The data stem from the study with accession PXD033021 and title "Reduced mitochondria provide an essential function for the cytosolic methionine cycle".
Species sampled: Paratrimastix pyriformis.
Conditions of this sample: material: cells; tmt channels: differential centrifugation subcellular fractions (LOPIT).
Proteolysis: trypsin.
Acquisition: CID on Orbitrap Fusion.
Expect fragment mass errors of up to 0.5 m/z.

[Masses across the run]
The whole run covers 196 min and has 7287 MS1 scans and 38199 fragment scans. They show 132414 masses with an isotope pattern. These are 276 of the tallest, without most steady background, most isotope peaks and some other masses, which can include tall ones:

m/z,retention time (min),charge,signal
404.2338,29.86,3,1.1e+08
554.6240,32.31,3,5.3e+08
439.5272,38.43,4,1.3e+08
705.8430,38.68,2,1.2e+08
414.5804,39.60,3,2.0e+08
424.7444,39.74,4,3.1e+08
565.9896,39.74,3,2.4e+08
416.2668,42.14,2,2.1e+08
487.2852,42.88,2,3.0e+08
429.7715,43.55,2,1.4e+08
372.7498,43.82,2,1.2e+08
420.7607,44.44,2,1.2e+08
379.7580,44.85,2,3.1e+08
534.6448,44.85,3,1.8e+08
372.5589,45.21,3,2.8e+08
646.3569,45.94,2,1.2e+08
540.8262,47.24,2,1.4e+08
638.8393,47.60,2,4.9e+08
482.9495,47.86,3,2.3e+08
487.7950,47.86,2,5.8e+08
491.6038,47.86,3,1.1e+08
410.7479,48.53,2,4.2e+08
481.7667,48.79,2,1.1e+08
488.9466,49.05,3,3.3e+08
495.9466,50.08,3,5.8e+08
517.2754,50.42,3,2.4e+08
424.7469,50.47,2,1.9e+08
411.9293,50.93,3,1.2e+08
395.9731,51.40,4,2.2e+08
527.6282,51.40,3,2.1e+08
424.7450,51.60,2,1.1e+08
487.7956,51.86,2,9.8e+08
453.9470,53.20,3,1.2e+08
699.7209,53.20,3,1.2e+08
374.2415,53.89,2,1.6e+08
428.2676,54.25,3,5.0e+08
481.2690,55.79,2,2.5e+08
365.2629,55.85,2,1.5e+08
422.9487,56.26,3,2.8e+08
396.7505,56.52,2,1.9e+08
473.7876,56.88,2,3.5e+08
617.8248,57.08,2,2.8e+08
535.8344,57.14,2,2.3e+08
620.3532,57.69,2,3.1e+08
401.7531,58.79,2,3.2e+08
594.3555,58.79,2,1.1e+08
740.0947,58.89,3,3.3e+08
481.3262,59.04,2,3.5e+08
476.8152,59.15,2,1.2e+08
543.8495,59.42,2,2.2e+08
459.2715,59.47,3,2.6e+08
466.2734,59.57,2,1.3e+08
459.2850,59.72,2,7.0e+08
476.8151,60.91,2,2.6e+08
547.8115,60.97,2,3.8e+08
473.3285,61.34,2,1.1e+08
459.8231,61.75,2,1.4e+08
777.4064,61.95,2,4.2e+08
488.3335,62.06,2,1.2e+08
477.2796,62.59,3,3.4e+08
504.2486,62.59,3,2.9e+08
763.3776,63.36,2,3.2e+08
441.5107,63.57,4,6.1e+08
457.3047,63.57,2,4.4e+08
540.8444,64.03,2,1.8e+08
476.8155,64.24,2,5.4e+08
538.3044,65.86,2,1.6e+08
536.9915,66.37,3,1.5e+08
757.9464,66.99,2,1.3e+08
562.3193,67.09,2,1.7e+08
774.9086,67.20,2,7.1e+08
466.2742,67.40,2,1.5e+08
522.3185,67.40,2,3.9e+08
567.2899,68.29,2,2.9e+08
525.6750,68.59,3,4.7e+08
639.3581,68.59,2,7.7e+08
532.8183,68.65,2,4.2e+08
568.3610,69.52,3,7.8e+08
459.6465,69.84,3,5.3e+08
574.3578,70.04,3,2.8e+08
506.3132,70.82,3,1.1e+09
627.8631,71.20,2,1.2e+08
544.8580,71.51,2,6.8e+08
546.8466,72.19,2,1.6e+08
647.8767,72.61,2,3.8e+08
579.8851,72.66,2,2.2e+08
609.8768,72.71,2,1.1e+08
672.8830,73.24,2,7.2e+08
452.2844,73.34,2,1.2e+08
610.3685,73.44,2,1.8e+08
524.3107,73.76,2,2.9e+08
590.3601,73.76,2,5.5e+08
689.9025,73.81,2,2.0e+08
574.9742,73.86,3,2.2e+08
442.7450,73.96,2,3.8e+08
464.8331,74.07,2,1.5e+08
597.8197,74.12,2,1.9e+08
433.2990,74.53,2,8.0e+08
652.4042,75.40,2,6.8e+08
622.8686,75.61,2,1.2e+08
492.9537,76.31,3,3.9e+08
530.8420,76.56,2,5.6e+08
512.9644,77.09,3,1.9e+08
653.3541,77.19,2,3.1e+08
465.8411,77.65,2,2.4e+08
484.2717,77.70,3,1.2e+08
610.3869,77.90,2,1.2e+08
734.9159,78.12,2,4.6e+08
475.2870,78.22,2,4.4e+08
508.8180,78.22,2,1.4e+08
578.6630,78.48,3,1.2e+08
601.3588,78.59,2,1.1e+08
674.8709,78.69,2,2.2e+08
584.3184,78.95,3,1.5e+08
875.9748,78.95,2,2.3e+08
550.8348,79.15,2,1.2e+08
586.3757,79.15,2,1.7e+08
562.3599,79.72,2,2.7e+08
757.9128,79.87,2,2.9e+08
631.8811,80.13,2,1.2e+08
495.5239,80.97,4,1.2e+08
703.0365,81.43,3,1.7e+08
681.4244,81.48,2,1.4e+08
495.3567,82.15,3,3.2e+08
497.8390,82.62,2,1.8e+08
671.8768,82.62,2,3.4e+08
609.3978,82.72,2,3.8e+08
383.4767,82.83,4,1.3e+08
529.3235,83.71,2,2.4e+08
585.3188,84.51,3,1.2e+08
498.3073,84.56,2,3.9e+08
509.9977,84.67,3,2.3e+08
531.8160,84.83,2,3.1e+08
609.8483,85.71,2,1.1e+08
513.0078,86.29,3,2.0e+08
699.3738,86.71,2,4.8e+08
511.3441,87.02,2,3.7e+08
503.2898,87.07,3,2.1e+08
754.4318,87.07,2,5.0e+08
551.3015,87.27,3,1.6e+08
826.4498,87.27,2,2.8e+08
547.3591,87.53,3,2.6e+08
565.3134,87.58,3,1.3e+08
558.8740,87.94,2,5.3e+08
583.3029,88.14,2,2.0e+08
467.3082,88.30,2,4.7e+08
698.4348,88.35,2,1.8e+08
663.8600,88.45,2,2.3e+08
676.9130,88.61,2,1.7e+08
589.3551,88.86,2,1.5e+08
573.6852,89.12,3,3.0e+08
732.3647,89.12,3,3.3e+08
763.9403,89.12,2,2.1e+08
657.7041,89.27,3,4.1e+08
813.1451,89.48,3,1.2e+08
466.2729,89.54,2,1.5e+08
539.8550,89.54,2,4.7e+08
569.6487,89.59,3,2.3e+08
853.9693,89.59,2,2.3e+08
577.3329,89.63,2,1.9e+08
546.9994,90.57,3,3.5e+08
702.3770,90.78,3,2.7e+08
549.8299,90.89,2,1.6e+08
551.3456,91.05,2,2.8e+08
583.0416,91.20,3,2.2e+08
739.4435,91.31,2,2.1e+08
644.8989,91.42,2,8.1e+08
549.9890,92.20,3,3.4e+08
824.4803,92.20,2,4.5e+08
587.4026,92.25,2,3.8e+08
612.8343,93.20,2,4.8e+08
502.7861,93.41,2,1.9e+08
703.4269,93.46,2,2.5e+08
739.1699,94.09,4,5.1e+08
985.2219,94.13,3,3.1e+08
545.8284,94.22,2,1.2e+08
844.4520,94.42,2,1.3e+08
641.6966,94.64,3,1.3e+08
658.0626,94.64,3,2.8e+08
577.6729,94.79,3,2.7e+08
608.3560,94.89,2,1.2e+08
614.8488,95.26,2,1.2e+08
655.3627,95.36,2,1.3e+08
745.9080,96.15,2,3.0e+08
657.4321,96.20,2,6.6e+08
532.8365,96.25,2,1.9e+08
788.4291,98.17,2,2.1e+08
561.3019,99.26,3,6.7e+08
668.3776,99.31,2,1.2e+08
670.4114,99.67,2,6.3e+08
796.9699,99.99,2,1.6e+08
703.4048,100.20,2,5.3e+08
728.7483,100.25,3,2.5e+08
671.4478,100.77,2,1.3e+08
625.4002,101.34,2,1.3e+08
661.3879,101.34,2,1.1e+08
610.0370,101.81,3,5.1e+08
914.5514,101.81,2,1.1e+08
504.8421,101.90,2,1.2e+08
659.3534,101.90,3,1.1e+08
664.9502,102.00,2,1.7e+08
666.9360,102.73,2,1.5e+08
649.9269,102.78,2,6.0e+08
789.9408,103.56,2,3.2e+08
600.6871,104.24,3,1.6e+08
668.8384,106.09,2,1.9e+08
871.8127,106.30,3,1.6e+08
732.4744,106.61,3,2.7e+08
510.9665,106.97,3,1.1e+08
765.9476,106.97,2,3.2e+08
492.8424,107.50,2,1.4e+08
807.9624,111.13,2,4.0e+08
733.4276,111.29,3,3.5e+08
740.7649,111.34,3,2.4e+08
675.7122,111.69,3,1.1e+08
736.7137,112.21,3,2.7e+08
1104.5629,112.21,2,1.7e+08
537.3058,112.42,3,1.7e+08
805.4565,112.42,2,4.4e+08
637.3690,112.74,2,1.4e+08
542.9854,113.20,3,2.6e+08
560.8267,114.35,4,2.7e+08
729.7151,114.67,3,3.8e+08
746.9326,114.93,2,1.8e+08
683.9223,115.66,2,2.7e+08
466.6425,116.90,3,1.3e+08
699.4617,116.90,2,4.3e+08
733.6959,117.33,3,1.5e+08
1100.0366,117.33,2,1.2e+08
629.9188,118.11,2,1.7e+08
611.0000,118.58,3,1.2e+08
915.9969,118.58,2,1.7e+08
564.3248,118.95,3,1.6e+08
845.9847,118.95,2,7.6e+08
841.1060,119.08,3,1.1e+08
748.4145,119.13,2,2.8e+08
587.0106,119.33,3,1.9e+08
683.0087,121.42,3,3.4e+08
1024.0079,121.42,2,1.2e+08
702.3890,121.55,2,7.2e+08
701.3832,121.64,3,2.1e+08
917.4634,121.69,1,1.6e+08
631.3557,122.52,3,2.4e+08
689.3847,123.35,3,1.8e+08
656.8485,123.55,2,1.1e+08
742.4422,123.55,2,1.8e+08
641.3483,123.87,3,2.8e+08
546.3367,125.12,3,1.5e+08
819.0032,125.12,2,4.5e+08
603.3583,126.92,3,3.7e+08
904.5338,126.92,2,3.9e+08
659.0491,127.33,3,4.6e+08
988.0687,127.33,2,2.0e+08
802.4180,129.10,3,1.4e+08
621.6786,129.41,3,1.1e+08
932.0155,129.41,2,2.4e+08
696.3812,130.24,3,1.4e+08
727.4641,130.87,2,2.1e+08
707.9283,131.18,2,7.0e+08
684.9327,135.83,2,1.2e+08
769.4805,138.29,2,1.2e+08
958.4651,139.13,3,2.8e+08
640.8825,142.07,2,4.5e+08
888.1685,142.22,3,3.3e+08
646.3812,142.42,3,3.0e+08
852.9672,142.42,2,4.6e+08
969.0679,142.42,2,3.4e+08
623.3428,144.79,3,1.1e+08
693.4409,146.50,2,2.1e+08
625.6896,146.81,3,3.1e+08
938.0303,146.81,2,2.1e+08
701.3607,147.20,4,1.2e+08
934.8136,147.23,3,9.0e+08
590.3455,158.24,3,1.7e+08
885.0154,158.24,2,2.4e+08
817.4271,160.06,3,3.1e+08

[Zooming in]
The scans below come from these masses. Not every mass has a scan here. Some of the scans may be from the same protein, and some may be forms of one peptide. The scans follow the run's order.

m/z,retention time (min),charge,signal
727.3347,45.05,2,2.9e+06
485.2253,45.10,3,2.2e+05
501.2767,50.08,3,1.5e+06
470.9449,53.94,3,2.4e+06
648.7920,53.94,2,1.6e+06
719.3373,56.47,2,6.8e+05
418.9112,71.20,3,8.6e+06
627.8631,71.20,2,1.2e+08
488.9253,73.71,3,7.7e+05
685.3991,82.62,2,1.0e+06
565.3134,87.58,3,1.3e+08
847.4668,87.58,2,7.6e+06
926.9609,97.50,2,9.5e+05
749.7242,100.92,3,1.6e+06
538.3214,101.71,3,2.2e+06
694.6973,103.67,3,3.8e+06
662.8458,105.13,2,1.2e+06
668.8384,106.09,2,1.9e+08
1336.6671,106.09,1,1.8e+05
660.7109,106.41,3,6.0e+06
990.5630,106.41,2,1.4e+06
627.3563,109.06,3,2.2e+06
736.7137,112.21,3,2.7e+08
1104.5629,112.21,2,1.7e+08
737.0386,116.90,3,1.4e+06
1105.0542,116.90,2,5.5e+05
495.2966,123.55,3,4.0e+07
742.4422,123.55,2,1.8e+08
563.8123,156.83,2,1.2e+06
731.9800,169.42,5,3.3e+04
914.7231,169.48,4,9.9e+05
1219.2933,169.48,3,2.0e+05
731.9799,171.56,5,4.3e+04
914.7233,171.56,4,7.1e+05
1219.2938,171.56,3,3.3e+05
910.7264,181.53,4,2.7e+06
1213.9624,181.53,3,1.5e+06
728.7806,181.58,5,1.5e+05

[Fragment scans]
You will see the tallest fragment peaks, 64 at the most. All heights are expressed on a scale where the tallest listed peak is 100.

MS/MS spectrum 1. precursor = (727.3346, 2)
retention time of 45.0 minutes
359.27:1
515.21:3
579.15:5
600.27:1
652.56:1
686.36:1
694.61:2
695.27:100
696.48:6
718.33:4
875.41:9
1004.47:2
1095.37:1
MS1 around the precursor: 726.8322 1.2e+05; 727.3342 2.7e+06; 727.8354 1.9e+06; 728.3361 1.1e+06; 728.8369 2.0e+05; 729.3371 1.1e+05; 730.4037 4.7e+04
Fragment ions: b1 = 359.27, y4 = 579.15, b4 = 600.27, precursor-H2O++ = 718.33, b6 = 875.41, b7 = 1004.47
Possible identities:
#1 [+229.1629]-EGALC[+57.0215]DEQM[+15.9949]R (good, 90%)
From: Elongation factor 2 (PAPYR_8680, A0ABQ8UCI6)

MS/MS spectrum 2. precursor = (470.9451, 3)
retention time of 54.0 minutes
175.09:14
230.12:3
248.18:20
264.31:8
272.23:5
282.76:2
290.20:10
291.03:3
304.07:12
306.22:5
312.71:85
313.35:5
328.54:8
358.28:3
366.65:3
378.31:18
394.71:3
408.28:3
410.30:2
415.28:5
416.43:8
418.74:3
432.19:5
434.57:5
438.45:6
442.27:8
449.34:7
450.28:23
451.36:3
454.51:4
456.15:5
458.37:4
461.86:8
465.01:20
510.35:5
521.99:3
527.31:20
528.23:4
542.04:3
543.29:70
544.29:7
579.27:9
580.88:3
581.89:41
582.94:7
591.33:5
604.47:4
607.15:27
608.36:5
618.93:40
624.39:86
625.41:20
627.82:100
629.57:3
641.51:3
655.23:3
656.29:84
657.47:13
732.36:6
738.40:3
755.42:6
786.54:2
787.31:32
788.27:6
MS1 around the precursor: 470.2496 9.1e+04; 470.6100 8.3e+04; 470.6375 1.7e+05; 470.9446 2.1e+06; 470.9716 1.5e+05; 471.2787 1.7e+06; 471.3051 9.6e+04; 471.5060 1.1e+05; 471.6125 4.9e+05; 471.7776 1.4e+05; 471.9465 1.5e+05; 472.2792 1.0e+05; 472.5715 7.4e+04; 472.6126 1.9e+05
Fragment ions: y1 = 175.09, y7+++ = 290.20, y5++ = 312.71, b2 = 358.28, y6++ = 378.31, b3 = 415.28, precursor-H2O+++ = 465.01, y4 = 527.31, y4 M+1 = 528.23, b4 = 543.29, b4 M+1 = 544.29, b10++ = 618.93, y5 = 624.39, y5 M+1 = 625.41, b5 = 656.29, b5 M+1 = 657.47, y6 = 755.42, b6 = 787.31, b6 M+1 = 788.27
Possible identities:
#1 [+229.1629]-GAGQIMPPVRR (firm, 99%)
From: Elongation factor 2 (PAPYR_8680, A0ABQ8UCI6)

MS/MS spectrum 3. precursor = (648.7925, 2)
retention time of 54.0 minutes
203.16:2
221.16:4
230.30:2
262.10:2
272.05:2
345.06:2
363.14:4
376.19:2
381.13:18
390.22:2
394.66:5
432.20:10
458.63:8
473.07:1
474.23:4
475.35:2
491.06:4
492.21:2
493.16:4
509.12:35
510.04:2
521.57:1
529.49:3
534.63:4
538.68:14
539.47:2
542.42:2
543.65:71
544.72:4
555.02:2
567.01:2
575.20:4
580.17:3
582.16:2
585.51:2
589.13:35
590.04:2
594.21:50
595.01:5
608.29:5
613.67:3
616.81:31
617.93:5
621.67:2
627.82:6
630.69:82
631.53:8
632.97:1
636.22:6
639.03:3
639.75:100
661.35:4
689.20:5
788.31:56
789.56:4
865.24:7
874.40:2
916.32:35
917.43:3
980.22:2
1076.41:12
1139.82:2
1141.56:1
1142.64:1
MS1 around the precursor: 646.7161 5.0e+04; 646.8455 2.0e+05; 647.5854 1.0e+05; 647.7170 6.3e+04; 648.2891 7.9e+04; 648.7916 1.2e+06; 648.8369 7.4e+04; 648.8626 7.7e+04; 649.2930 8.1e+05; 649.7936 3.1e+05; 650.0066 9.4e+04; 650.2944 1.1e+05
Fragment ions: y2 = 221.16, y3-H2O = 363.14, y3 = 381.13, b2 = 432.20, y4-H2O = 491.06, y4 = 509.12, y4 M+1 = 510.04, y5 = 608.29, precursor-H2O++ = 639.75, a4 = 661.35, b4 = 689.20, b5 = 788.31, y7 = 865.24, b6 = 916.32, b6 M+1 = 917.43, b7 = 1076.41
Possible identities:
#1 [+229.1629]-SDPC[+57.0215]VQC[+57.0215]TT (firm, 99%)
From: Elongation factor 2 (PAPYR_8680, A0ABQ8UCI6)

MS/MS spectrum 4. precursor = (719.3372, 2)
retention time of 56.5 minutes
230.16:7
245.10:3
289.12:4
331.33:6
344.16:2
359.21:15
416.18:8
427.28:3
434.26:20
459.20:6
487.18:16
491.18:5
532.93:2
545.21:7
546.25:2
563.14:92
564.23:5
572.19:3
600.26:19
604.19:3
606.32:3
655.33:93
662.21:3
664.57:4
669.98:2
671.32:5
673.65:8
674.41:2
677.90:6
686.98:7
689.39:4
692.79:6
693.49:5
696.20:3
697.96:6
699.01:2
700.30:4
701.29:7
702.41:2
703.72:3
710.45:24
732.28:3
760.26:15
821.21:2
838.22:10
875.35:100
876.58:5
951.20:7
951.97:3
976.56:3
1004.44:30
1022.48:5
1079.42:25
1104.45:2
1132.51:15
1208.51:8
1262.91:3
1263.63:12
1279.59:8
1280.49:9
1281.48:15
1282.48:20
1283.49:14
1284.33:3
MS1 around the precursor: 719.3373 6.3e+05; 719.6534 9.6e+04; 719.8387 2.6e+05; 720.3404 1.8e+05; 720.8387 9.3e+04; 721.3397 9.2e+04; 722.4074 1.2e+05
Compared with scan 1, this peptide measures about 15.99 Da lighter. Shared peaks include that scan's b1, b4, b6 and b7. Moved by the same mass: scan 1's y4 to 563.14.
Fragment ions: y2-NH3 = 289.12, b1 = 359.21, y3 = 434.26, a3 = 459.20, b3 = 487.18, y4-H2O = 545.21, y4 = 563.14, y4 M+1 = 564.23, b4 = 600.26, precursor-H2O++ = 710.45, b5 = 760.26, y6-NH3 = 821.21, y6 = 838.22, b6 = 875.35, b7 = 1004.44, y8 = 1022.48, y9 = 1079.42, a8 = 1104.45, b8 = 1132.51, b9 = 1263.63
Possible identities:
#1 [+229.1629]-EGALC[+57.0215]DEQMR (firm, 99%)
From: Elongation factor 2 (PAPYR_8680, A0ABQ8UCI6)

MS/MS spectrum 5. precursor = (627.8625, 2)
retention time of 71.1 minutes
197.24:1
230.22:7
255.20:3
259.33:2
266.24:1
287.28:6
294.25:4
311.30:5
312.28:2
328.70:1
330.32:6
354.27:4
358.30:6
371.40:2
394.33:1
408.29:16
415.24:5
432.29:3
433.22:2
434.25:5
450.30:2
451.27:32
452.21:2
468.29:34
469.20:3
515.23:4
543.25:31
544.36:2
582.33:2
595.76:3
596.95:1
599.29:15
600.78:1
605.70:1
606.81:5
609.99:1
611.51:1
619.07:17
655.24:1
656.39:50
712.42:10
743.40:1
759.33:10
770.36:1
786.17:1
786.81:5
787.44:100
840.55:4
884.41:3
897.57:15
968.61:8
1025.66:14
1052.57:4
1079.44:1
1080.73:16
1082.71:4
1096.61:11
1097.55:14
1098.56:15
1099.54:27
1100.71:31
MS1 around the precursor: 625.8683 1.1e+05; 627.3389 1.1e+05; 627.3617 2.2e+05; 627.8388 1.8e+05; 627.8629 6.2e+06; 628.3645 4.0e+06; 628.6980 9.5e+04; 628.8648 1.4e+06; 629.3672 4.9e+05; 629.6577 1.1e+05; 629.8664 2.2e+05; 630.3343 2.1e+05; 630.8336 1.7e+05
Relative to scan 2, this peptide measures about 156.10 Da lighter. The peaks in common include that scan's b2, b3, b4, b5 and b6. Shifted by that mass: scan 2's y4 to 371.40 (y3 here), y5 to 468.29 (y4 here), y6 to 599.29 (y5 here).
Fragment ions: b1 = 287.28, a2 = 330.32, y3-NH3 = 354.27, b2 = 358.30, y3 = 371.40, b3 = 415.24, y4-H2O = 450.30, y4-NH3 = 451.27, y4-NH3 M+1 = 452.21, y4 = 468.29, y4 M+1 = 469.20, a4 = 515.23, b4 = 543.25, b4 M+1 = 544.36, y5-NH3 = 582.33, y5 = 599.29, precursor-H2O++ = 619.07, b5 = 656.39, y6 = 712.42, b6 = 787.44, y7 = 840.55, b7 = 884.41, y8 = 897.57, y9 = 968.61, a9 = 1052.57, b9 = 1080.73
Possible identities:
#1 [+229.1629]-GAGQIMPPVR (firm, 99%)
From: Elongation factor 2 (PAPYR_8680, A0ABQ8UCI6)

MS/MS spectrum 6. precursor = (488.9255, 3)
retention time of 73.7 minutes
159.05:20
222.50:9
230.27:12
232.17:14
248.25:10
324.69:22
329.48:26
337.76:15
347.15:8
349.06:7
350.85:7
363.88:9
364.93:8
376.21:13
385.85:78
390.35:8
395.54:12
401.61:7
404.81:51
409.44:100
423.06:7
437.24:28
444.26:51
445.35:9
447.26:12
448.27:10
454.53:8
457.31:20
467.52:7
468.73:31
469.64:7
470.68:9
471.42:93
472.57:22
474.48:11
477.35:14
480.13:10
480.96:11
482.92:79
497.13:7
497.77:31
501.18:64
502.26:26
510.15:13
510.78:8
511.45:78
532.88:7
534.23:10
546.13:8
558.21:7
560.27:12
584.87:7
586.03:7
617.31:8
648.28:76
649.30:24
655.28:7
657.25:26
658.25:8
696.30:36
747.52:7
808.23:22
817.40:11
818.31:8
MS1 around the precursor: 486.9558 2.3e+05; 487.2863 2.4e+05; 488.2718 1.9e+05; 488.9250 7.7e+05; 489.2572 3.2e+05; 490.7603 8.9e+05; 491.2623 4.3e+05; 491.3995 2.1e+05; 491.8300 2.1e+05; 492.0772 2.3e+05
Fragment ions: imm W = 159.05, y2 = 232.17, y6++ = 324.69, b3++ = 329.48, y3 = 347.15, y7++ = 404.81, b4++ = 409.44, y4 = 444.26, y4 M+1 = 445.35, b2 = 471.42, b2 M+1 = 472.57, y8++ = 497.77, y5 = 501.18, y5 M+1 = 502.26, b6++ = 511.45, b7++ = 560.27, b8++ = 617.31, y6 = 648.28, y6 M+1 = 649.30, b3 = 657.25, b3 M+1 = 658.25, y7 = 808.23, b4 = 817.40
Possible identities:
#1 K[+229.1629]IWC[+57.0215]FGPDGR (good, 90%)
From: Elongation factor 2 (PAPYR_8680, A0ABQ8UCI6)

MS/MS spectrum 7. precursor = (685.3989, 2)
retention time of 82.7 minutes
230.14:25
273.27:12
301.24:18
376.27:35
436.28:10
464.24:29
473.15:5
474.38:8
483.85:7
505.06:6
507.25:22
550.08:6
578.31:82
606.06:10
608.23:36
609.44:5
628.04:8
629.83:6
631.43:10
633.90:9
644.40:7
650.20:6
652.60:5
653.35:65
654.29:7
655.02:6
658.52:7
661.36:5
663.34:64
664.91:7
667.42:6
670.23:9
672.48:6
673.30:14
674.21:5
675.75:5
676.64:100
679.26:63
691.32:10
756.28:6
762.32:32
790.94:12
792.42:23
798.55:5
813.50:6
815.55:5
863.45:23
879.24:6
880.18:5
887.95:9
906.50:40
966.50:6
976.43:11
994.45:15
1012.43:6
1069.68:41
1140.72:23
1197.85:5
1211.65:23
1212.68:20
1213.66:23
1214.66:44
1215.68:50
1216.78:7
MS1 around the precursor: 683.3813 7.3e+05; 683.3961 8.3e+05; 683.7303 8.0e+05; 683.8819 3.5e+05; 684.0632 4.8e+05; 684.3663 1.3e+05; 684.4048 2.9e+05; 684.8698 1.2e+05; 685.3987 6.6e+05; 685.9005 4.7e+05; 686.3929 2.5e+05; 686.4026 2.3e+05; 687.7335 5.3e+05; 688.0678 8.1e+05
Fragment ions: a1 = 273.27, b1 = 301.24, y1 = 376.27, a2 = 436.28, b2 = 464.24, y2 = 507.25, b3 = 578.31, y3 = 608.23, y4-H2O = 661.36, b4-H2O = 673.30, b4-H2O M+1 = 674.21, precursor-H2O++ = 676.64, y4 = 679.26, b4 = 691.32, b5 = 762.32, y5 = 792.42, b6 = 863.45, y6 = 906.50, a7 = 966.50, b7-H2O = 976.43, b7 = 994.45, y7 = 1069.68
Possible identities:
#1 [+229.1629]-AYNIATMK[+229.1629] (firm, 99%)
From: Elongation factor 2 (PAPYR_8680, A0ABQ8UCI6)

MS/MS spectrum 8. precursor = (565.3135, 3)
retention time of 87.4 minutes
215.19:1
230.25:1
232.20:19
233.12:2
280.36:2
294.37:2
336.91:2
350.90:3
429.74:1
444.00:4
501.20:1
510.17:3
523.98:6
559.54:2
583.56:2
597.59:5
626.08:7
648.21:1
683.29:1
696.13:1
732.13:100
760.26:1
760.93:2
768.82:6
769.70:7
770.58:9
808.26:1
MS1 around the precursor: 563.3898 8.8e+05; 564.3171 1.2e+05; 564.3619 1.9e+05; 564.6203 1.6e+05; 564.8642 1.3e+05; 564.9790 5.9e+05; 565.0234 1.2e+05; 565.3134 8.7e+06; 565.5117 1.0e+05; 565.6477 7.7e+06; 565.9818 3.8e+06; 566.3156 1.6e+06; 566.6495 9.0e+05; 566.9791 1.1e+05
Relative to scan 6, the neutral mass is about 229.16 Da heavier. Shared peaks include that scan's y2, y5, y6 and y7. Moved by the same mass, divided by the ion's charge: scan 6's b4++ to 523.98, b6++ to 626.08, b8++ to 732.13.
Fragment ions: y2 = 232.20, b2++ = 350.90, y5 = 501.20, b4++ = 523.98, b5++ = 597.59, b6++ = 626.08, y6 = 648.21, b8++ = 732.13, y7 = 808.26
Possible identities:
#1 [+229.1629]-K[+229.1629]IWC[+57.0215]FGPDGR (firm, 99%)
From: Elongation factor 2 (PAPYR_8680, A0ABQ8UCI6)

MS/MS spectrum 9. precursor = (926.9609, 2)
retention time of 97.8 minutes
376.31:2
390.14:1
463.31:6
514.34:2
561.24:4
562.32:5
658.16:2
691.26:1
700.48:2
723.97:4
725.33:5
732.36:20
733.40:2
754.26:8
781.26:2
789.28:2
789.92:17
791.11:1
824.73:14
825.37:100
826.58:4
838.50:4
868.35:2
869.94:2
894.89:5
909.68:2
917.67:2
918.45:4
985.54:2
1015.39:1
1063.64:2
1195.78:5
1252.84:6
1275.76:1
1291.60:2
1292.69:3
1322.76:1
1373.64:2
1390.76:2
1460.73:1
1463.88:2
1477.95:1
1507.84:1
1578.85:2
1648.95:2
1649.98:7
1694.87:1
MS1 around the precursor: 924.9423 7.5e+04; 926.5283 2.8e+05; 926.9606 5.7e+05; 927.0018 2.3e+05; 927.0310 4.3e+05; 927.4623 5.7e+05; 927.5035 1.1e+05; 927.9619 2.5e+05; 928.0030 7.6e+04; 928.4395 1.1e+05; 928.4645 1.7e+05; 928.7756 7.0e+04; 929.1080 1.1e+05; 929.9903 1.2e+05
Fragment ions: y1 = 376.31, y2 = 463.31, y3 = 562.32, y4 = 725.33, y11++ = 732.36, y12++ = 789.92, y5 = 838.50, b8 = 868.35, y6 = 985.54, b9 = 1015.39, y8 = 1195.78, y9 = 1252.84, b11 = 1291.60, b12 = 1390.76, y11 = 1463.88, y12 = 1578.85
Possible identities:
#1 NC[+57.0215]DPNGPLM[+15.9949]LYVSK[+229.1629] (firm, 99%)
From: Elongation factor 2 (PAPYR_8680, A0ABQ8UCI6)

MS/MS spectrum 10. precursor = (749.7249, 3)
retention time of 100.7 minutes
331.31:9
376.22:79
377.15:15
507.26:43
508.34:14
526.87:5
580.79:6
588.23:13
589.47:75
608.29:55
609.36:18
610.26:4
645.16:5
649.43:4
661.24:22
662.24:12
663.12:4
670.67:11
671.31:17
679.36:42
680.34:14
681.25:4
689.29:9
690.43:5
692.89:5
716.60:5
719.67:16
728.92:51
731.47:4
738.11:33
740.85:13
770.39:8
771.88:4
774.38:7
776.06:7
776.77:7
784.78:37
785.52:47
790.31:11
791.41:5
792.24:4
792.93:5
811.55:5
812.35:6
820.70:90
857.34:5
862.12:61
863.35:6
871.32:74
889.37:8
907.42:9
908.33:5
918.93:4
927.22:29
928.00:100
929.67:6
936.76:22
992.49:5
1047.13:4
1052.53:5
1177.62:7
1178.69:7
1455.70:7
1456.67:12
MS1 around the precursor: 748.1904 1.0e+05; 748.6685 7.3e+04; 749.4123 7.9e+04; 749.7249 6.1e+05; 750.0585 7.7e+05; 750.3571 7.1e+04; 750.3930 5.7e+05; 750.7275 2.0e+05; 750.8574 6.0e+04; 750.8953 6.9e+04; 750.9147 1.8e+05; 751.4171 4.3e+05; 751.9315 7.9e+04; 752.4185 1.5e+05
Compared with scan 7, the neutral mass is about 877.37 Da heavier. The peaks in common include that scan's y1, y2, y3 and y4. Moved by the same mass: that scan's b3 to 1455.70 (b12 here).
Fragment ions: y1 = 376.22, y1 M+1 = 377.15, y2 = 507.26, y2 M+1 = 508.34, b4 = 588.23, b10++ = 589.47, y3 = 608.29, y3 M+1 = 609.36, b11++ = 670.67, y4 = 679.36, y4 M+1 = 680.34, b5 = 689.29, y5-H2O = 774.38, b13++ = 784.78, b6 = 790.31, b6 M+1 = 791.41, b14-H2O++ = 811.55, b14++ = 820.70, b15-H2O++ = 862.12, b15++ = 871.32, y6-H2O = 889.37, y6 = 907.42, y6 M+1 = 908.33, b8 = 992.49, y7-H2O = 1052.53, b10 = 1177.62, b12 = 1455.70
Possible identities:
#1 [+229.1629]-SGTITTSDNAYN[+0.9840]IATMK[+229.1629] (good, 85%)
#2 [+229.1629]-SGTITTSDN[+0.9840]AYNIATMK[+229.1629] (speculative, 10%)
The peaks do not settle the modification site.
From: Elongation factor 2 (PAPYR_8680, A0ABQ8UCI6)

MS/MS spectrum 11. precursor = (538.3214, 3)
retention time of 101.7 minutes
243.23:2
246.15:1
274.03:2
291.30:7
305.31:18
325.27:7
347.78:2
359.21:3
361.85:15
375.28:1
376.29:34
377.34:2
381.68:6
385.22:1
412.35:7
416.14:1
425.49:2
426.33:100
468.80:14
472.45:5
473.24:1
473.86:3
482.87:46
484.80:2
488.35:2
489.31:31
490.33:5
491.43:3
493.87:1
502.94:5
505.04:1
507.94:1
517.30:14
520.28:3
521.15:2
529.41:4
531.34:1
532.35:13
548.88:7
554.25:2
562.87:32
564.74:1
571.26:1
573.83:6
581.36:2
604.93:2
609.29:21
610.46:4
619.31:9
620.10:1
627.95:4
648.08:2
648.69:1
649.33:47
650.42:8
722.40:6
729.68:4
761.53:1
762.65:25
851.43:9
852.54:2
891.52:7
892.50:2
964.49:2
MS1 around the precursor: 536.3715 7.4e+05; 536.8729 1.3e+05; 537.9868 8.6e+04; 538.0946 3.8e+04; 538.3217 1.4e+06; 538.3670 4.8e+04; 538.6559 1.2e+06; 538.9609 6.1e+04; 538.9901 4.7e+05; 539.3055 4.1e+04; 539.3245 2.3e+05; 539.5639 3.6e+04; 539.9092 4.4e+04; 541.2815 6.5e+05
Fragment ions: b3++ = 305.31, y3++ = 325.27, b4++ = 361.85, y1 = 376.29, y1 M+1 = 377.34, y4++ = 381.68, b5++ = 426.33, b6-H2O++ = 473.86, b6++ = 482.87, y2 = 489.31, y2 M+1 = 490.33, y6++ = 502.94, precursor-H2O+++ = 532.35, b7++ = 562.87, a3 = 581.36, b3 = 609.29, b3 M+1 = 610.46, y8++ = 627.95, y3 = 649.33, y3 M+1 = 650.42, b4 = 722.40, b5 = 851.43, b5 M+1 = 852.54, y5 = 891.52, y5 M+1 = 892.50, b6 = 964.49
Possible identities:
#1 [+229.1629]-ELHLEIC[+57.0215]LK[+229.1629] (firm, 99%)
From: Elongation factor 2 (PAPYR_8680, A0ABQ8UCI6)

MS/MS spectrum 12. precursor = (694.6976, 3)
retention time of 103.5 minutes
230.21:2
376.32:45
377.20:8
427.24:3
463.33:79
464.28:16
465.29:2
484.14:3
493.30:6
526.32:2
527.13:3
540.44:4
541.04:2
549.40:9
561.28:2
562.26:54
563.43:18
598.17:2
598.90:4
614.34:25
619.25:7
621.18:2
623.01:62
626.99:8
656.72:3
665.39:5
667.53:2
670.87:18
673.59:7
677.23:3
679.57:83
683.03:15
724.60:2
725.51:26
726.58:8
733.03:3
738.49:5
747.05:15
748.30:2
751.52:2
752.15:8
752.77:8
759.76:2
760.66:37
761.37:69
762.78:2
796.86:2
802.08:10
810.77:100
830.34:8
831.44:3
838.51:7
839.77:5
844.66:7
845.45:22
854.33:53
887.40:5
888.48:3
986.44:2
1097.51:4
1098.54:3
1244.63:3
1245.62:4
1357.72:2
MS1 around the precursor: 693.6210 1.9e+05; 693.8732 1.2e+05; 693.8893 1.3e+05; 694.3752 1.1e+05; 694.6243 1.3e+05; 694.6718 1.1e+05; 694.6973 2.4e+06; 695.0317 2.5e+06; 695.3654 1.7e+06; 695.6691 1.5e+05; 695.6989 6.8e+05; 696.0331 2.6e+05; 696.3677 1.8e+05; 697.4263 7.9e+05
Against scan 9, the neutral mass is about 229.16 Da heavier. Shared peaks include scan 9's y1, y2, y3, y4 and y5. Moved by the same mass: that scan's b8 to 1097.51, b9 to 1244.63.
Fragment ions: y1 = 376.32, y1 M+1 = 377.20, y2 = 463.33, y2 M+1 = 464.28, b8-H2O++ = 540.44, b8++ = 549.40, y3 = 562.26, y3 M+1 = 563.43, b3 = 619.25, b9++ = 623.01, y9++ = 626.99, b10++ = 679.57, y4 = 725.51, y4 M+1 = 726.58, b11-H2O++ = 752.15, b11++ = 760.66, b12++ = 810.77, b5 = 830.34, b5 M+1 = 831.44, y5 = 838.51, b13++ = 854.33, b6 = 887.40, b6 M+1 = 888.48, b8 = 1097.51, b9 = 1244.63, b10 = 1357.72
Possible identities:
#1 [+229.1629]-NC[+57.0215]DPNGPLM[+15.9949]LYVSK[+229.1629] (firm, 99%)
From: Elongation factor 2 (PAPYR_8680, A0ABQ8UCI6)

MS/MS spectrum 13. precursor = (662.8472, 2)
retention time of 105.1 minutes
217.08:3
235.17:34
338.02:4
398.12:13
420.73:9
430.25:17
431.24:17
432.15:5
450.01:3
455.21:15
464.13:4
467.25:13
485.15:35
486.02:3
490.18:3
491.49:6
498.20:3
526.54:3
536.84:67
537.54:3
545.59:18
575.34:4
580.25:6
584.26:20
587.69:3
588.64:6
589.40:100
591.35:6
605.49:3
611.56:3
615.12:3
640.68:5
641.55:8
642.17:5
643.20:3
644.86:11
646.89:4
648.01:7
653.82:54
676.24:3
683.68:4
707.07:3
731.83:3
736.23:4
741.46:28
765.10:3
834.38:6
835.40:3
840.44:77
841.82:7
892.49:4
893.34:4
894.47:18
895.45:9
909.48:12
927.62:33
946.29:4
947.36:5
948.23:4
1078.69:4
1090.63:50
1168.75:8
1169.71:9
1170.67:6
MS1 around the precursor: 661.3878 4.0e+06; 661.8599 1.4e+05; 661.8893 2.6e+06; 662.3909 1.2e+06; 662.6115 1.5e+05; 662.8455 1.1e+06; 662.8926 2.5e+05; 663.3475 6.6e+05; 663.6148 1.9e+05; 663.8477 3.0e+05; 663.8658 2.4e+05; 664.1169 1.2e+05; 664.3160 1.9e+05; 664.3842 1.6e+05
Fragment ions: y2-H2O = 217.08, y2 = 235.17, y3 = 398.12, b2 = 430.25, y4-H2O = 467.25, y4 = 485.15, y4 M+1 = 486.02, b3 = 545.59, y5 = 584.26, precursor-H2O++ = 653.82, b5 = 741.46, b6 = 840.44, b7-H2O = 909.48, b7 = 927.62, b8 = 1090.63
Possible identities:
#1 [+229.1629]-ISDPVVSYSE (firm, 99%)
From: Elongation factor 2 (PAPYR_8680, A0ABQ8UCI6)

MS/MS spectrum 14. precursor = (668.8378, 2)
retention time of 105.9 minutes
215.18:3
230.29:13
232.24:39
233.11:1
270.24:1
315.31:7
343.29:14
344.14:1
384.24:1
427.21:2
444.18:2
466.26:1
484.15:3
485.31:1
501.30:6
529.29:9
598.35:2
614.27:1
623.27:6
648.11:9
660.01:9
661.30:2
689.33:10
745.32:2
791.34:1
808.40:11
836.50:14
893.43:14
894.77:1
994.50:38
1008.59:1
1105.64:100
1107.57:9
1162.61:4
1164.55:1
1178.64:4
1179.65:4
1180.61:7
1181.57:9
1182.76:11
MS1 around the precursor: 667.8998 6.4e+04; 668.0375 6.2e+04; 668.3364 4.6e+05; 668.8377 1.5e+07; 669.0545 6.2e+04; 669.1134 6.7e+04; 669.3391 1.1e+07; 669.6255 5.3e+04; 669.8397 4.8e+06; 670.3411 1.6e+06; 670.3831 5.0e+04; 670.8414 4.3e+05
Relative to scan 6, the neutral mass is about 128.09 Da lighter. Shared peaks include scan 6's y2 and y7. Shifted by that mass: that scan's b2 to 343.29 (b1 here), b3 to 529.29 (b2 here), b4 to 689.33 (b3 here).
Fragment ions: y2-NH3 = 215.18, y2 = 232.24, a1 = 315.31, b1 = 343.29, y5-NH3 = 484.15, y5-NH3 M+1 = 485.31, b2 = 529.29, precursor-H2O++ = 660.01, a3 = 661.30, b3 = 689.33, y7 = 808.40, b4 = 836.50, b5 = 893.43, y8 = 994.50, b7 = 1105.64, b8 = 1162.61
Possible identities:
#1 [+229.1629]-IWC[+57.0215]FGPDGR (firm, 99%)
From: Elongation factor 2 (PAPYR_8680, A0ABQ8UCI6)

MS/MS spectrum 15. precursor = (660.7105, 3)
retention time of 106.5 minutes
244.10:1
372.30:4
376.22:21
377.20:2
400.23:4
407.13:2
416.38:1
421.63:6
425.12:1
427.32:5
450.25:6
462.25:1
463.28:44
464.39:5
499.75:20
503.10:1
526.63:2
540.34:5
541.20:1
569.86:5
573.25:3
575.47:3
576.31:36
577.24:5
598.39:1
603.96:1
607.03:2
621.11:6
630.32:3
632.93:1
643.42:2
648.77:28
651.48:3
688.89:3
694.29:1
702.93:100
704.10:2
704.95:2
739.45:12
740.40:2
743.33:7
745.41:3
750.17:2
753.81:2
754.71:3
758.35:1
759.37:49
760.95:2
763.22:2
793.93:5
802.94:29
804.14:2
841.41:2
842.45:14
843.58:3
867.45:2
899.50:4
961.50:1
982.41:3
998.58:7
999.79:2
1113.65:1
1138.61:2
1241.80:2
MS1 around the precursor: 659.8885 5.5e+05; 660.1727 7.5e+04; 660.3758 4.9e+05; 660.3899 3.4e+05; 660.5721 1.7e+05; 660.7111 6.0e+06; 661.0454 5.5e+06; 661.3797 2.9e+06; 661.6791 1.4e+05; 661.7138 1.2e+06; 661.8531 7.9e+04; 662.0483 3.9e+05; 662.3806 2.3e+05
Fragment ions: y1 = 376.22, y1 M+1 = 377.20, b7++ = 421.63, b8++ = 450.25, y2 = 463.28, y2 M+1 = 464.39, b9++ = 499.75, y8++ = 569.86, b4 = 573.25, y3 = 576.31, y3 M+1 = 577.24, b5 = 630.32, b12++ = 702.93, y4 = 739.45, y4 M+1 = 740.40, b6 = 743.33, b13++ = 759.37, b14-H2O++ = 793.93, b14++ = 802.94, b7 = 842.45, b7 M+1 = 843.58, b8 = 899.50, y6 = 982.41, b9 = 998.58, b10 = 1113.65, y8 = 1138.61
Possible identities:
#1 [+229.1629]-GNTAGLVGVDQYISK[+229.1629] (firm, 99%)
From: Elongation factor 2 (PAPYR_8680, A0ABQ8UCI6)

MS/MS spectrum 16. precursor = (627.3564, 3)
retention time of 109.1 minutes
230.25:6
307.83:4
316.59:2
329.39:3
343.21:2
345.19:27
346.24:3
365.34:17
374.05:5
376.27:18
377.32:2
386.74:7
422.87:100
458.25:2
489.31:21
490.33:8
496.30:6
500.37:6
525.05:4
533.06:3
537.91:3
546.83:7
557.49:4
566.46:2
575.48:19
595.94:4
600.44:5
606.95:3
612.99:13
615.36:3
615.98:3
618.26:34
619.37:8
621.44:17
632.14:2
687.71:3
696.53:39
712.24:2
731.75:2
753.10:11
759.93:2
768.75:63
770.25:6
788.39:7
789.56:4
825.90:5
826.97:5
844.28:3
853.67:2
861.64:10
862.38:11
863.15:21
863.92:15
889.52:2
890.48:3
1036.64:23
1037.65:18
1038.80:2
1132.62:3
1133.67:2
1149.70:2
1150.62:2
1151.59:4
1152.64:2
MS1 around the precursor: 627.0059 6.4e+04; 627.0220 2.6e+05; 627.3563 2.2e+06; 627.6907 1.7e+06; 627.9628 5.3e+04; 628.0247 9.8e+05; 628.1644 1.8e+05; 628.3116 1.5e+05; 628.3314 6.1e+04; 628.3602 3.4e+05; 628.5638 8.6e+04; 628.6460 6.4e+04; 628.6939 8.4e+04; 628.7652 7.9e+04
Fragment ions: b1 = 345.19, b4++ = 365.34, y1 = 376.27, y1 M+1 = 377.32, b5++ = 422.87, b2 = 458.25, y2 = 489.31, y2 M+1 = 490.33, b6++ = 496.30, b7++ = 546.83, b8++ = 575.48, y3-H2O = 600.44, y3 = 618.26, y3 M+1 = 619.37, precursor-H2O+++ = 621.44, b10++ = 696.53, b11++ = 753.10, y11++ = 768.75, y5 = 788.39, y5 M+1 = 789.56, y6 = 889.52, y7 = 1036.64, y7 M+1 = 1037.65, y8 = 1151.59, y8 M+1 = 1152.64
Possible identities:
#1 [+229.1629]-DLRDDFTGIELK[+229.1629] (firm, 99%)
From: Elongation factor 2 (PAPYR_8680, A0ABQ8UCI6)

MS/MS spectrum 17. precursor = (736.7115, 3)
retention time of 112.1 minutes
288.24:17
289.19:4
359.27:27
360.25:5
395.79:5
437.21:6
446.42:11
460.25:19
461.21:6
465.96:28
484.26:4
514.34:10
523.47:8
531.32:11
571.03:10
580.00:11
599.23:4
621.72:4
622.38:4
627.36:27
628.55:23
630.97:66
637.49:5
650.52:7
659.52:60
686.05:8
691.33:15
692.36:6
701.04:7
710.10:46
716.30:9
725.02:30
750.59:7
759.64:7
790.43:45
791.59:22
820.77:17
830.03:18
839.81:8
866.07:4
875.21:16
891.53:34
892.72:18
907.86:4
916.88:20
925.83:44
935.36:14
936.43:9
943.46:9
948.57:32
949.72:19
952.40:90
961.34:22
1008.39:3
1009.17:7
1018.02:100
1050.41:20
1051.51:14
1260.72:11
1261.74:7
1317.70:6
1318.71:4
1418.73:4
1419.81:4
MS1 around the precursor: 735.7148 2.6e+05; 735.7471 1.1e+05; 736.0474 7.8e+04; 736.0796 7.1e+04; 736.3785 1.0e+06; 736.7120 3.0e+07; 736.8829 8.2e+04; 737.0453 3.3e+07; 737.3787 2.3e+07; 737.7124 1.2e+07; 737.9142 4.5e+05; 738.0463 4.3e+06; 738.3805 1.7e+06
Fragment ions: y2 = 288.24, y3 = 359.27, y3 M+1 = 360.25, b5++ = 395.79, b6++ = 446.42, y4 = 460.25, y4 M+1 = 461.21, b3 = 514.34, b8++ = 523.47, y5 = 531.32, b9-H2O++ = 571.03, b9++ = 580.00, b4 = 627.36, y11++ = 630.97, b10++ = 637.49, y12-H2O++ = 650.52, y12++ = 659.52, b11-H2O++ = 686.05, y6 = 691.33, y6 M+1 = 692.36, y13-H2O++ = 701.04, y13++ = 710.10, b12-H2O++ = 750.59, b12++ = 759.64, b5 = 790.43, b14-H2O++ = 866.07, b14++ = 875.21, b6 = 891.53, b6 M+1 = 892.72, b15++ = 925.83, y8 = 935.36, y8 M+1 = 936.43, b7 = 948.57, b7 M+1 = 949.72, b16++ = 961.34, y9 = 1050.41, y9 M+1 = 1051.51, y11 = 1260.72, y11 M+1 = 1261.74, y12 = 1317.70, y12 M+1 = 1318.71, y13 = 1418.73, y13 M+1 = 1419.81
Possible identities:
#1 [+229.1629]-VANLYTGPLDDEC[+57.0215]ATAIR (firm, 99%)
From: Elongation factor 2 (PAPYR_8680, A0ABQ8UCI6)

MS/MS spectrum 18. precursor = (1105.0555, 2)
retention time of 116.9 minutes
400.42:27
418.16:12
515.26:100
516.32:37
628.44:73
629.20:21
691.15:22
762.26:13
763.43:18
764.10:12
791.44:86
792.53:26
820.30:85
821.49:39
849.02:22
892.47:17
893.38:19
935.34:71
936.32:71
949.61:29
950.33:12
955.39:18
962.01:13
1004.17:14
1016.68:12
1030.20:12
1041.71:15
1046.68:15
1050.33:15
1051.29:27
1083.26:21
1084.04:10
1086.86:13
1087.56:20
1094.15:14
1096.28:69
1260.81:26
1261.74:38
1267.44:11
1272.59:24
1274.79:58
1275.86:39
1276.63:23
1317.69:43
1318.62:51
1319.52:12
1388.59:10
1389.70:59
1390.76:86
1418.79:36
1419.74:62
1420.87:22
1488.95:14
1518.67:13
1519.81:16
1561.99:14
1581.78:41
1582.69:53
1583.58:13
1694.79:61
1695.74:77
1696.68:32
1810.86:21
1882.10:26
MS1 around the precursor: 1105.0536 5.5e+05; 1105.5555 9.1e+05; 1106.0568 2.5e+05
Compared with scan 17, this peptide measures about 0.98 Da heavier. Recurring here: scan 17's y6, y8, y9, y11, y12 and y13.
Fragment ions: b2 = 400.42, b3 = 515.26, b3 M+1 = 516.32, b4 = 628.44, y6 = 691.15, a5 = 763.43, b5 = 791.44, b5 M+1 = 792.53, y7 = 820.30, y7 M+1 = 821.49, b6 = 892.47, y8 = 935.34, b7 = 949.61, b8 = 1046.68, y9 = 1050.33, precursor-H2O++ = 1096.28, y11 = 1260.81, b10 = 1274.79, b10 M+1 = 1275.86, y12 = 1317.69, b11 = 1389.70, y13 = 1418.79, b12 = 1518.67, y14 = 1581.78, y15 = 1694.79, y15 M+1 = 1695.74
Possible identities:
#1 [+229.1629]-VAN[+0.9840]LYTGPLDDEC[+57.0215]ATAIR (firm, 98%)
From: Elongation factor 2 (PAPYR_8680, A0ABQ8UCI6)

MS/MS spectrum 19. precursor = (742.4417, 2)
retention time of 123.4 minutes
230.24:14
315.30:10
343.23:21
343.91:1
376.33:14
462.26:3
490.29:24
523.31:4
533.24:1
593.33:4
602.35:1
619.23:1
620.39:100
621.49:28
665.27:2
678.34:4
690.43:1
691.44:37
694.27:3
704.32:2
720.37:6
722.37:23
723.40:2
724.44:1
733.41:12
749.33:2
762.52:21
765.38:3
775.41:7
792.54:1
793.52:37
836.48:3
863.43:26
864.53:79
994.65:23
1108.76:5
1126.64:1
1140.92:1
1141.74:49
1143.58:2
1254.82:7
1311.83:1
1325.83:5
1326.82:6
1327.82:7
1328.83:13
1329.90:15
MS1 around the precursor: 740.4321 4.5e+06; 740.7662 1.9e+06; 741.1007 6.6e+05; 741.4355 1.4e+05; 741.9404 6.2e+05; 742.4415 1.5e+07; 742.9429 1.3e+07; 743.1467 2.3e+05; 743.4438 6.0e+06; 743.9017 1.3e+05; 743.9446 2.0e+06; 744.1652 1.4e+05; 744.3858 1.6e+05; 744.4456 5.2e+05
Fragment ions: a1 = 315.30, b1 = 343.23, y1 = 376.33, a2 = 462.26, b2 = 490.29, y2 = 523.31, a3 = 593.33, y3 = 620.39, y4 = 691.44, b4-H2O = 704.32, b4 = 722.37, b4 M+1 = 723.40, precursor-H2O++ = 733.41, y5 = 762.52, a5 = 765.38, b5-H2O = 775.41, b5 = 793.52, a6 = 836.48, y6 = 863.43, b6 = 864.53, y7 = 994.65, b8 = 1108.76, y8 = 1141.74
Possible identities:
#1 [+229.1629]-IFMTAAPFK[+229.1629] (firm, 99%)
From: Elongation factor 2 (PAPYR_8680, A0ABQ8UCI6)

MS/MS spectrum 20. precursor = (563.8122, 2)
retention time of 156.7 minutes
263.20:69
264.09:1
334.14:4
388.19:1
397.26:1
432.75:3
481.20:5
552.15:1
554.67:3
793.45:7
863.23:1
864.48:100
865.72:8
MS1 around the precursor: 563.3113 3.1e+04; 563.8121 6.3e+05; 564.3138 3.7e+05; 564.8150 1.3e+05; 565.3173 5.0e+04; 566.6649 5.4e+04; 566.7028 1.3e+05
Compared with scan 19, this peptide measures about 357.26 Da lighter. Recurring here: that scan's b5 and b6. Moved by the same mass: scan 19's y3 to 263.20 (y2 here), y4 to 334.14 (y3 here).
Fragment ions: y2 = 263.20, y3 = 334.14, precursor-H2O++ = 554.67, b5 = 793.45, b6 = 864.48
Possible identities:
#1 [+229.1629]-IFMTAAPF (fair, 80%)
From: Elongation factor 2 (PAPYR_8680, A0ABQ8UCI6), if the peptide is right

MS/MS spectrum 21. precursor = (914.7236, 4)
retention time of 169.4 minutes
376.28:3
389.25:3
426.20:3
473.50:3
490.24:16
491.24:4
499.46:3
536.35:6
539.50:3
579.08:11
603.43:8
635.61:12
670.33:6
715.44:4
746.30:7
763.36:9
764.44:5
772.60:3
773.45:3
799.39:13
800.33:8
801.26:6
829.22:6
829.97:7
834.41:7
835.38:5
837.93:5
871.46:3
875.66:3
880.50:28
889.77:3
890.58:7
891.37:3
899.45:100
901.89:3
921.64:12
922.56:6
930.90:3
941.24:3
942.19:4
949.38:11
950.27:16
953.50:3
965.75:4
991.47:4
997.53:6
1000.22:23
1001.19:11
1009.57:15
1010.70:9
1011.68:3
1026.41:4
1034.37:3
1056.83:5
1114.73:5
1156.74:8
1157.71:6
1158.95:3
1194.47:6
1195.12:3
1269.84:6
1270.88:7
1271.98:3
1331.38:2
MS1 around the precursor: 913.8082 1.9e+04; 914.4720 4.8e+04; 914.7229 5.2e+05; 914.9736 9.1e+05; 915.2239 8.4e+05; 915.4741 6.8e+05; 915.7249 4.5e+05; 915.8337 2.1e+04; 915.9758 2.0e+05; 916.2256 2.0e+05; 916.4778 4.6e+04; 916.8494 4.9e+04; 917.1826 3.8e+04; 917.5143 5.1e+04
Fragment ions: y1 = 376.28, b2 = 426.20, y2 = 490.24, y2 M+1 = 491.24, b8++ = 579.08, y3 = 603.43, b9++ = 635.61, b4 = 670.33, y4-NH3 = 746.30, y4 = 763.36, y4 M+1 = 764.44, b5 = 799.39, b5 M+1 = 800.33, y5 = 834.41, y5 M+1 = 835.38, b14-H2O++ = 921.64, y15++ = 949.38, y6 = 997.53, y16++ = 1000.22, b7 = 1009.57, b7 M+1 = 1010.70, b8 = 1156.74, b8 M+1 = 1157.71
Possible identities:
#1 [+229.1629]-PVLMEPIFLC[+57.0215]DITTPQEAM[+15.9949]GGIYAC[+57.0215]LNK[+229.1629] (firm, 99%)
From: Elongation factor 2 (PAPYR_8680, A0ABQ8UCI6)

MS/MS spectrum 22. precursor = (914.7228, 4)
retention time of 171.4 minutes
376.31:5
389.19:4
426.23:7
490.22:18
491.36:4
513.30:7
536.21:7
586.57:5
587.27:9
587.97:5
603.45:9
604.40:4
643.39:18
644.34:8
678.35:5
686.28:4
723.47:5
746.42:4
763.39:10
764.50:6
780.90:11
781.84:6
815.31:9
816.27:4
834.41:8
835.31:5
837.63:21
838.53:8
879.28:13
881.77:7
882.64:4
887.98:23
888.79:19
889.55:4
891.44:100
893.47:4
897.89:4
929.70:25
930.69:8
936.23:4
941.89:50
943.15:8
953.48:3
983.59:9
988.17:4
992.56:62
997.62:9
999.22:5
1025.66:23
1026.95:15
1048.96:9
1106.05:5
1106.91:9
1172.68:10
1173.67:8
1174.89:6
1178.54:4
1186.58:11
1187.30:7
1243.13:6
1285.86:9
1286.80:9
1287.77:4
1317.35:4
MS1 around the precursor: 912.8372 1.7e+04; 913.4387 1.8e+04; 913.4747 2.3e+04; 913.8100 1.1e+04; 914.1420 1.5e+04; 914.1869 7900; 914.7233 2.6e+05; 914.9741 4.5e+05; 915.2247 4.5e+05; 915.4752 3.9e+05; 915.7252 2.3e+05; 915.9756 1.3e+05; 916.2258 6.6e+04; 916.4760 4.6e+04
The same precursor as scan 21, but 2 min later. A modification may sit on another residue here, which would move the fragments between the two sites. The peaks in common include scan 21's b2, y1, y2, y3, y4, y5 and y6.
Fragment ions: y1 = 376.31, b2 = 426.23, y2 = 490.22, y2 M+1 = 491.36, y3 = 603.45, y3 M+1 = 604.40, b9++ = 643.39, y10++ = 678.35, y4-NH3 = 746.42, y4 = 763.39, y4 M+1 = 764.50, b11++ = 780.90, b5 = 815.31, b5 M+1 = 816.27, y5 = 834.41, y5 M+1 = 835.31, b12++ = 837.63, b13++ = 887.98, y14++ = 891.44, b14-H2O++ = 929.70, y15++ = 941.89, y6 = 997.62, b7 = 1025.66, y17++ = 1048.96, y18++ = 1106.05, b8 = 1172.68, b8 M+1 = 1173.67, b9 = 1285.86, b9 M+1 = 1286.80
Possible identities:
#1 [+229.1629]-PVLM[+15.9949]EPIFLC[+57.0215]DITTPQEAMGGIYAC[+57.0215]LNK[+229.1629] (firm, 99%)
From: Elongation factor 2 (PAPYR_8680, A0ABQ8UCI6)

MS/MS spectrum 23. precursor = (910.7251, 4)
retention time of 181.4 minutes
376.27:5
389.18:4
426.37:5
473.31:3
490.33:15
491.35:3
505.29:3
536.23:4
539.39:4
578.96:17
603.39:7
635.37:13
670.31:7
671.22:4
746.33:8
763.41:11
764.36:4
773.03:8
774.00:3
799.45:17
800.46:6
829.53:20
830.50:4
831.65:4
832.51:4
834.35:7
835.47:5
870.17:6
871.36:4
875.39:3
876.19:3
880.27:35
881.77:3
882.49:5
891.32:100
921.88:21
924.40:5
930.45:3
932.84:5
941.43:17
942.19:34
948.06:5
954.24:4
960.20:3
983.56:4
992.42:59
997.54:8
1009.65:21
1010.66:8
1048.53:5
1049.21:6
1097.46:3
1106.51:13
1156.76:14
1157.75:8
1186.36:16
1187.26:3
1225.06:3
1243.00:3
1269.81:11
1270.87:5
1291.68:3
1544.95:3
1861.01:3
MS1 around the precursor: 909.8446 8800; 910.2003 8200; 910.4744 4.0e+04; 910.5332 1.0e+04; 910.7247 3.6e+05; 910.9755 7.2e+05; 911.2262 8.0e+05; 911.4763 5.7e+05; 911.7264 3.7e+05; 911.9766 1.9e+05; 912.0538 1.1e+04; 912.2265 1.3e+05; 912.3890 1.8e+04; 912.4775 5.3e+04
Against scan 22, this peptide measures about 15.99 Da lighter. Shared peaks include scan 22's y3, y4, y5, y6, y14++, y15++, y17++ and y18++. Moved by the same mass, divided by the ion's charge: that scan's b5 to 799.45, b7 to 1009.65, b8 to 1156.76, b9 to 1269.81, b9++ to 635.37.
Fragment ions: y1 = 376.27, b2 = 426.37, y2-NH3 = 473.31, y2 = 490.33, y2 M+1 = 491.35, b3 = 539.39, b8++ = 578.96, y3 = 603.39, b9++ = 635.37, b4 = 670.31, b4 M+1 = 671.22, y4-NH3 = 746.33, y4 = 763.41, y4 M+1 = 764.36, b11++ = 773.03, b5 = 799.45, b5 M+1 = 800.46, b12++ = 829.53, y5 = 834.35, y5 M+1 = 835.47, b13++ = 880.27, y14++ = 891.32, b14-H2O++ or b14-NH3++ = 921.88, b14++ = 930.45, y15++ = 941.43, y16++ = 992.42, y6 = 997.54, b7 = 1009.65, b7 M+1 = 1010.66, y17++ = 1048.53, y18++ = 1106.51, b8 = 1156.76, b8 M+1 = 1157.75, y19++ = 1186.36, b9 = 1269.81, b9 M+1 = 1270.87, b11 = 1544.95
Possible identities:
#1 [+229.1629]-PVLMEPIFLC[+57.0215]DITTPQEAMGGIYAC[+57.0215]LNK[+229.1629] (firm, 99%)
From: Elongation factor 2 (PAPYR_8680, A0ABQ8UCI6)

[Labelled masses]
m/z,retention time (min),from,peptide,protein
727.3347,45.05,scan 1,[+229.1629]-EGALC[+57.0215]DEQM[+15.9949]R,Elongation factor 2 (A0ABQ8UCI6)
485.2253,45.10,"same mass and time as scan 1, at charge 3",[+229.1629]-EGALC[+57.0215]DEQM[+15.9949]R,Elongation factor 2 (A0ABQ8UCI6)
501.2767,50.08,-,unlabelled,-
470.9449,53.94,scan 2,[+229.1629]-GAGQIMPPVRR,Elongation factor 2 (A0ABQ8UCI6)
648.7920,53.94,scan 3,[+229.1629]-SDPC[+57.0215]VQC[+57.0215]TT,Elongation factor 2 (A0ABQ8UCI6)
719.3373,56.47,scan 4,[+229.1629]-EGALC[+57.0215]DEQMR,Elongation factor 2 (A0ABQ8UCI6)
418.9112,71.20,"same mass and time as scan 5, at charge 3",[+229.1629]-GAGQIMPPVR,Elongation factor 2 (A0ABQ8UCI6)
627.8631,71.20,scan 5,[+229.1629]-GAGQIMPPVR,Elongation factor 2 (A0ABQ8UCI6)
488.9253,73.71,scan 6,K[+229.1629]IWC[+57.0215]FGPDGR,Elongation factor 2 (A0ABQ8UCI6)
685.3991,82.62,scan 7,[+229.1629]-AYNIATMK[+229.1629],Elongation factor 2 (A0ABQ8UCI6)
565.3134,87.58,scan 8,[+229.1629]-K[+229.1629]IWC[+57.0215]FGPDGR,Elongation factor 2 (A0ABQ8UCI6)
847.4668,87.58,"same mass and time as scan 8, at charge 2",[+229.1629]-K[+229.1629]IWC[+57.0215]FGPDGR,Elongation factor 2 (A0ABQ8UCI6)
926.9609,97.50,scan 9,NC[+57.0215]DPNGPLM[+15.9949]LYVSK[+229.1629],Elongation factor 2 (A0ABQ8UCI6)
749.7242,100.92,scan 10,[+229.1629]-SGTITTSDNAYN[+0.9840]IATMK[+229.1629] (site uncertain),Elongation factor 2 (A0ABQ8UCI6)
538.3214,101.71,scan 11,[+229.1629]-ELHLEIC[+57.0215]LK[+229.1629],Elongation factor 2 (A0ABQ8UCI6)
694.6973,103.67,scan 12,[+229.1629]-NC[+57.0215]DPNGPLM[+15.9949]LYVSK[+229.1629],Elongation factor 2 (A0ABQ8UCI6)
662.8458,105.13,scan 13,[+229.1629]-ISDPVVSYSE,Elongation factor 2 (A0ABQ8UCI6)
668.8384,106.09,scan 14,[+229.1629]-IWC[+57.0215]FGPDGR,Elongation factor 2 (A0ABQ8UCI6)
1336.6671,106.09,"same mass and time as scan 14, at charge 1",[+229.1629]-IWC[+57.0215]FGPDGR,Elongation factor 2 (A0ABQ8UCI6)
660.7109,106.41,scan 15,[+229.1629]-GNTAGLVGVDQYISK[+229.1629],Elongation factor 2 (A0ABQ8UCI6)
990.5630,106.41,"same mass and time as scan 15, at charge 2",[+229.1629]-GNTAGLVGVDQYISK[+229.1629],Elongation factor 2 (A0ABQ8UCI6)
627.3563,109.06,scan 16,[+229.1629]-DLRDDFTGIELK[+229.1629],Elongation factor 2 (A0ABQ8UCI6)
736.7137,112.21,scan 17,[+229.1629]-VANLYTGPLDDEC[+57.0215]ATAIR,Elongation factor 2 (A0ABQ8UCI6)
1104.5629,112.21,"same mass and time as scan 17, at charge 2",[+229.1629]-VANLYTGPLDDEC[+57.0215]ATAIR,Elongation factor 2 (A0ABQ8UCI6)
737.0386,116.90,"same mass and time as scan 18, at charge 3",[+229.1629]-VAN[+0.9840]LYTGPLDDEC[+57.0215]ATAIR,Elongation factor 2 (A0ABQ8UCI6)
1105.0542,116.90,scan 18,[+229.1629]-VAN[+0.9840]LYTGPLDDEC[+57.0215]ATAIR,Elongation factor 2 (A0ABQ8UCI6)
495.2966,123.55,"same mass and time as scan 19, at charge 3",[+229.1629]-IFMTAAPFK[+229.1629],Elongation factor 2 (A0ABQ8UCI6)
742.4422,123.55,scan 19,[+229.1629]-IFMTAAPFK[+229.1629],Elongation factor 2 (A0ABQ8UCI6)
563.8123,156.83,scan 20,[+229.1629]-IFMTAAPF (uncertain),"Elongation factor 2 (A0ABQ8UCI6), if the peptide is right"
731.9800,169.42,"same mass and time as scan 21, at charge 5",[+229.1629]-PVLMEPIFLC[+57.0215]DITTPQEAM[+15.9949]GGIYAC[+57.0215]LNK[+229.1629],Elongation factor 2 (A0ABQ8UCI6)
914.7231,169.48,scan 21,[+229.1629]-PVLMEPIFLC[+57.0215]DITTPQEAM[+15.9949]GGIYAC[+57.0215]LNK[+229.1629],Elongation factor 2 (A0ABQ8UCI6)
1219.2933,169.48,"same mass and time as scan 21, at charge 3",[+229.1629]-PVLMEPIFLC[+57.0215]DITTPQEAM[+15.9949]GGIYAC[+57.0215]LNK[+229.1629],Elongation factor 2 (A0ABQ8UCI6)
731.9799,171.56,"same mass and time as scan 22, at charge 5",[+229.1629]-PVLM[+15.9949]EPIFLC[+57.0215]DITTPQEAMGGIYAC[+57.0215]LNK[+229.1629],Elongation factor 2 (A0ABQ8UCI6)
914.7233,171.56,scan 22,[+229.1629]-PVLM[+15.9949]EPIFLC[+57.0215]DITTPQEAMGGIYAC[+57.0215]LNK[+229.1629],Elongation factor 2 (A0ABQ8UCI6)
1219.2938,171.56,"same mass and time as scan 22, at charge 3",[+229.1629]-PVLM[+15.9949]EPIFLC[+57.0215]DITTPQEAMGGIYAC[+57.0215]LNK[+229.1629],Elongation factor 2 (A0ABQ8UCI6)
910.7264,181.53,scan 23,[+229.1629]-PVLMEPIFLC[+57.0215]DITTPQEAMGGIYAC[+57.0215]LNK[+229.1629],Elongation factor 2 (A0ABQ8UCI6)
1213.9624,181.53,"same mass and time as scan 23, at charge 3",[+229.1629]-PVLMEPIFLC[+57.0215]DITTPQEAMGGIYAC[+57.0215]LNK[+229.1629],Elongation factor 2 (A0ABQ8UCI6)
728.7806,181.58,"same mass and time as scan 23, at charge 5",[+229.1629]-PVLMEPIFLC[+57.0215]DITTPQEAMGGIYAC[+57.0215]LNK[+229.1629],Elongation factor 2 (A0ABQ8UCI6)

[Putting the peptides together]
- Scans 1, 2, 3, 4, 5, 6, 7, 8, 9, 10, 11, 12, 13, 14, 15, 16, 17, 18, 19, 21, 22 and 23: 16 peptides of Elongation factor 2 (PAPYR_8680, A0ABQ8UCI6). These scans cover residues 414-445, 511-542, 574-582, 595-625, 646-654, 692-701, 733-742, 761-771 and 782-809 of its 902 residues. Scan 20 may belong here too.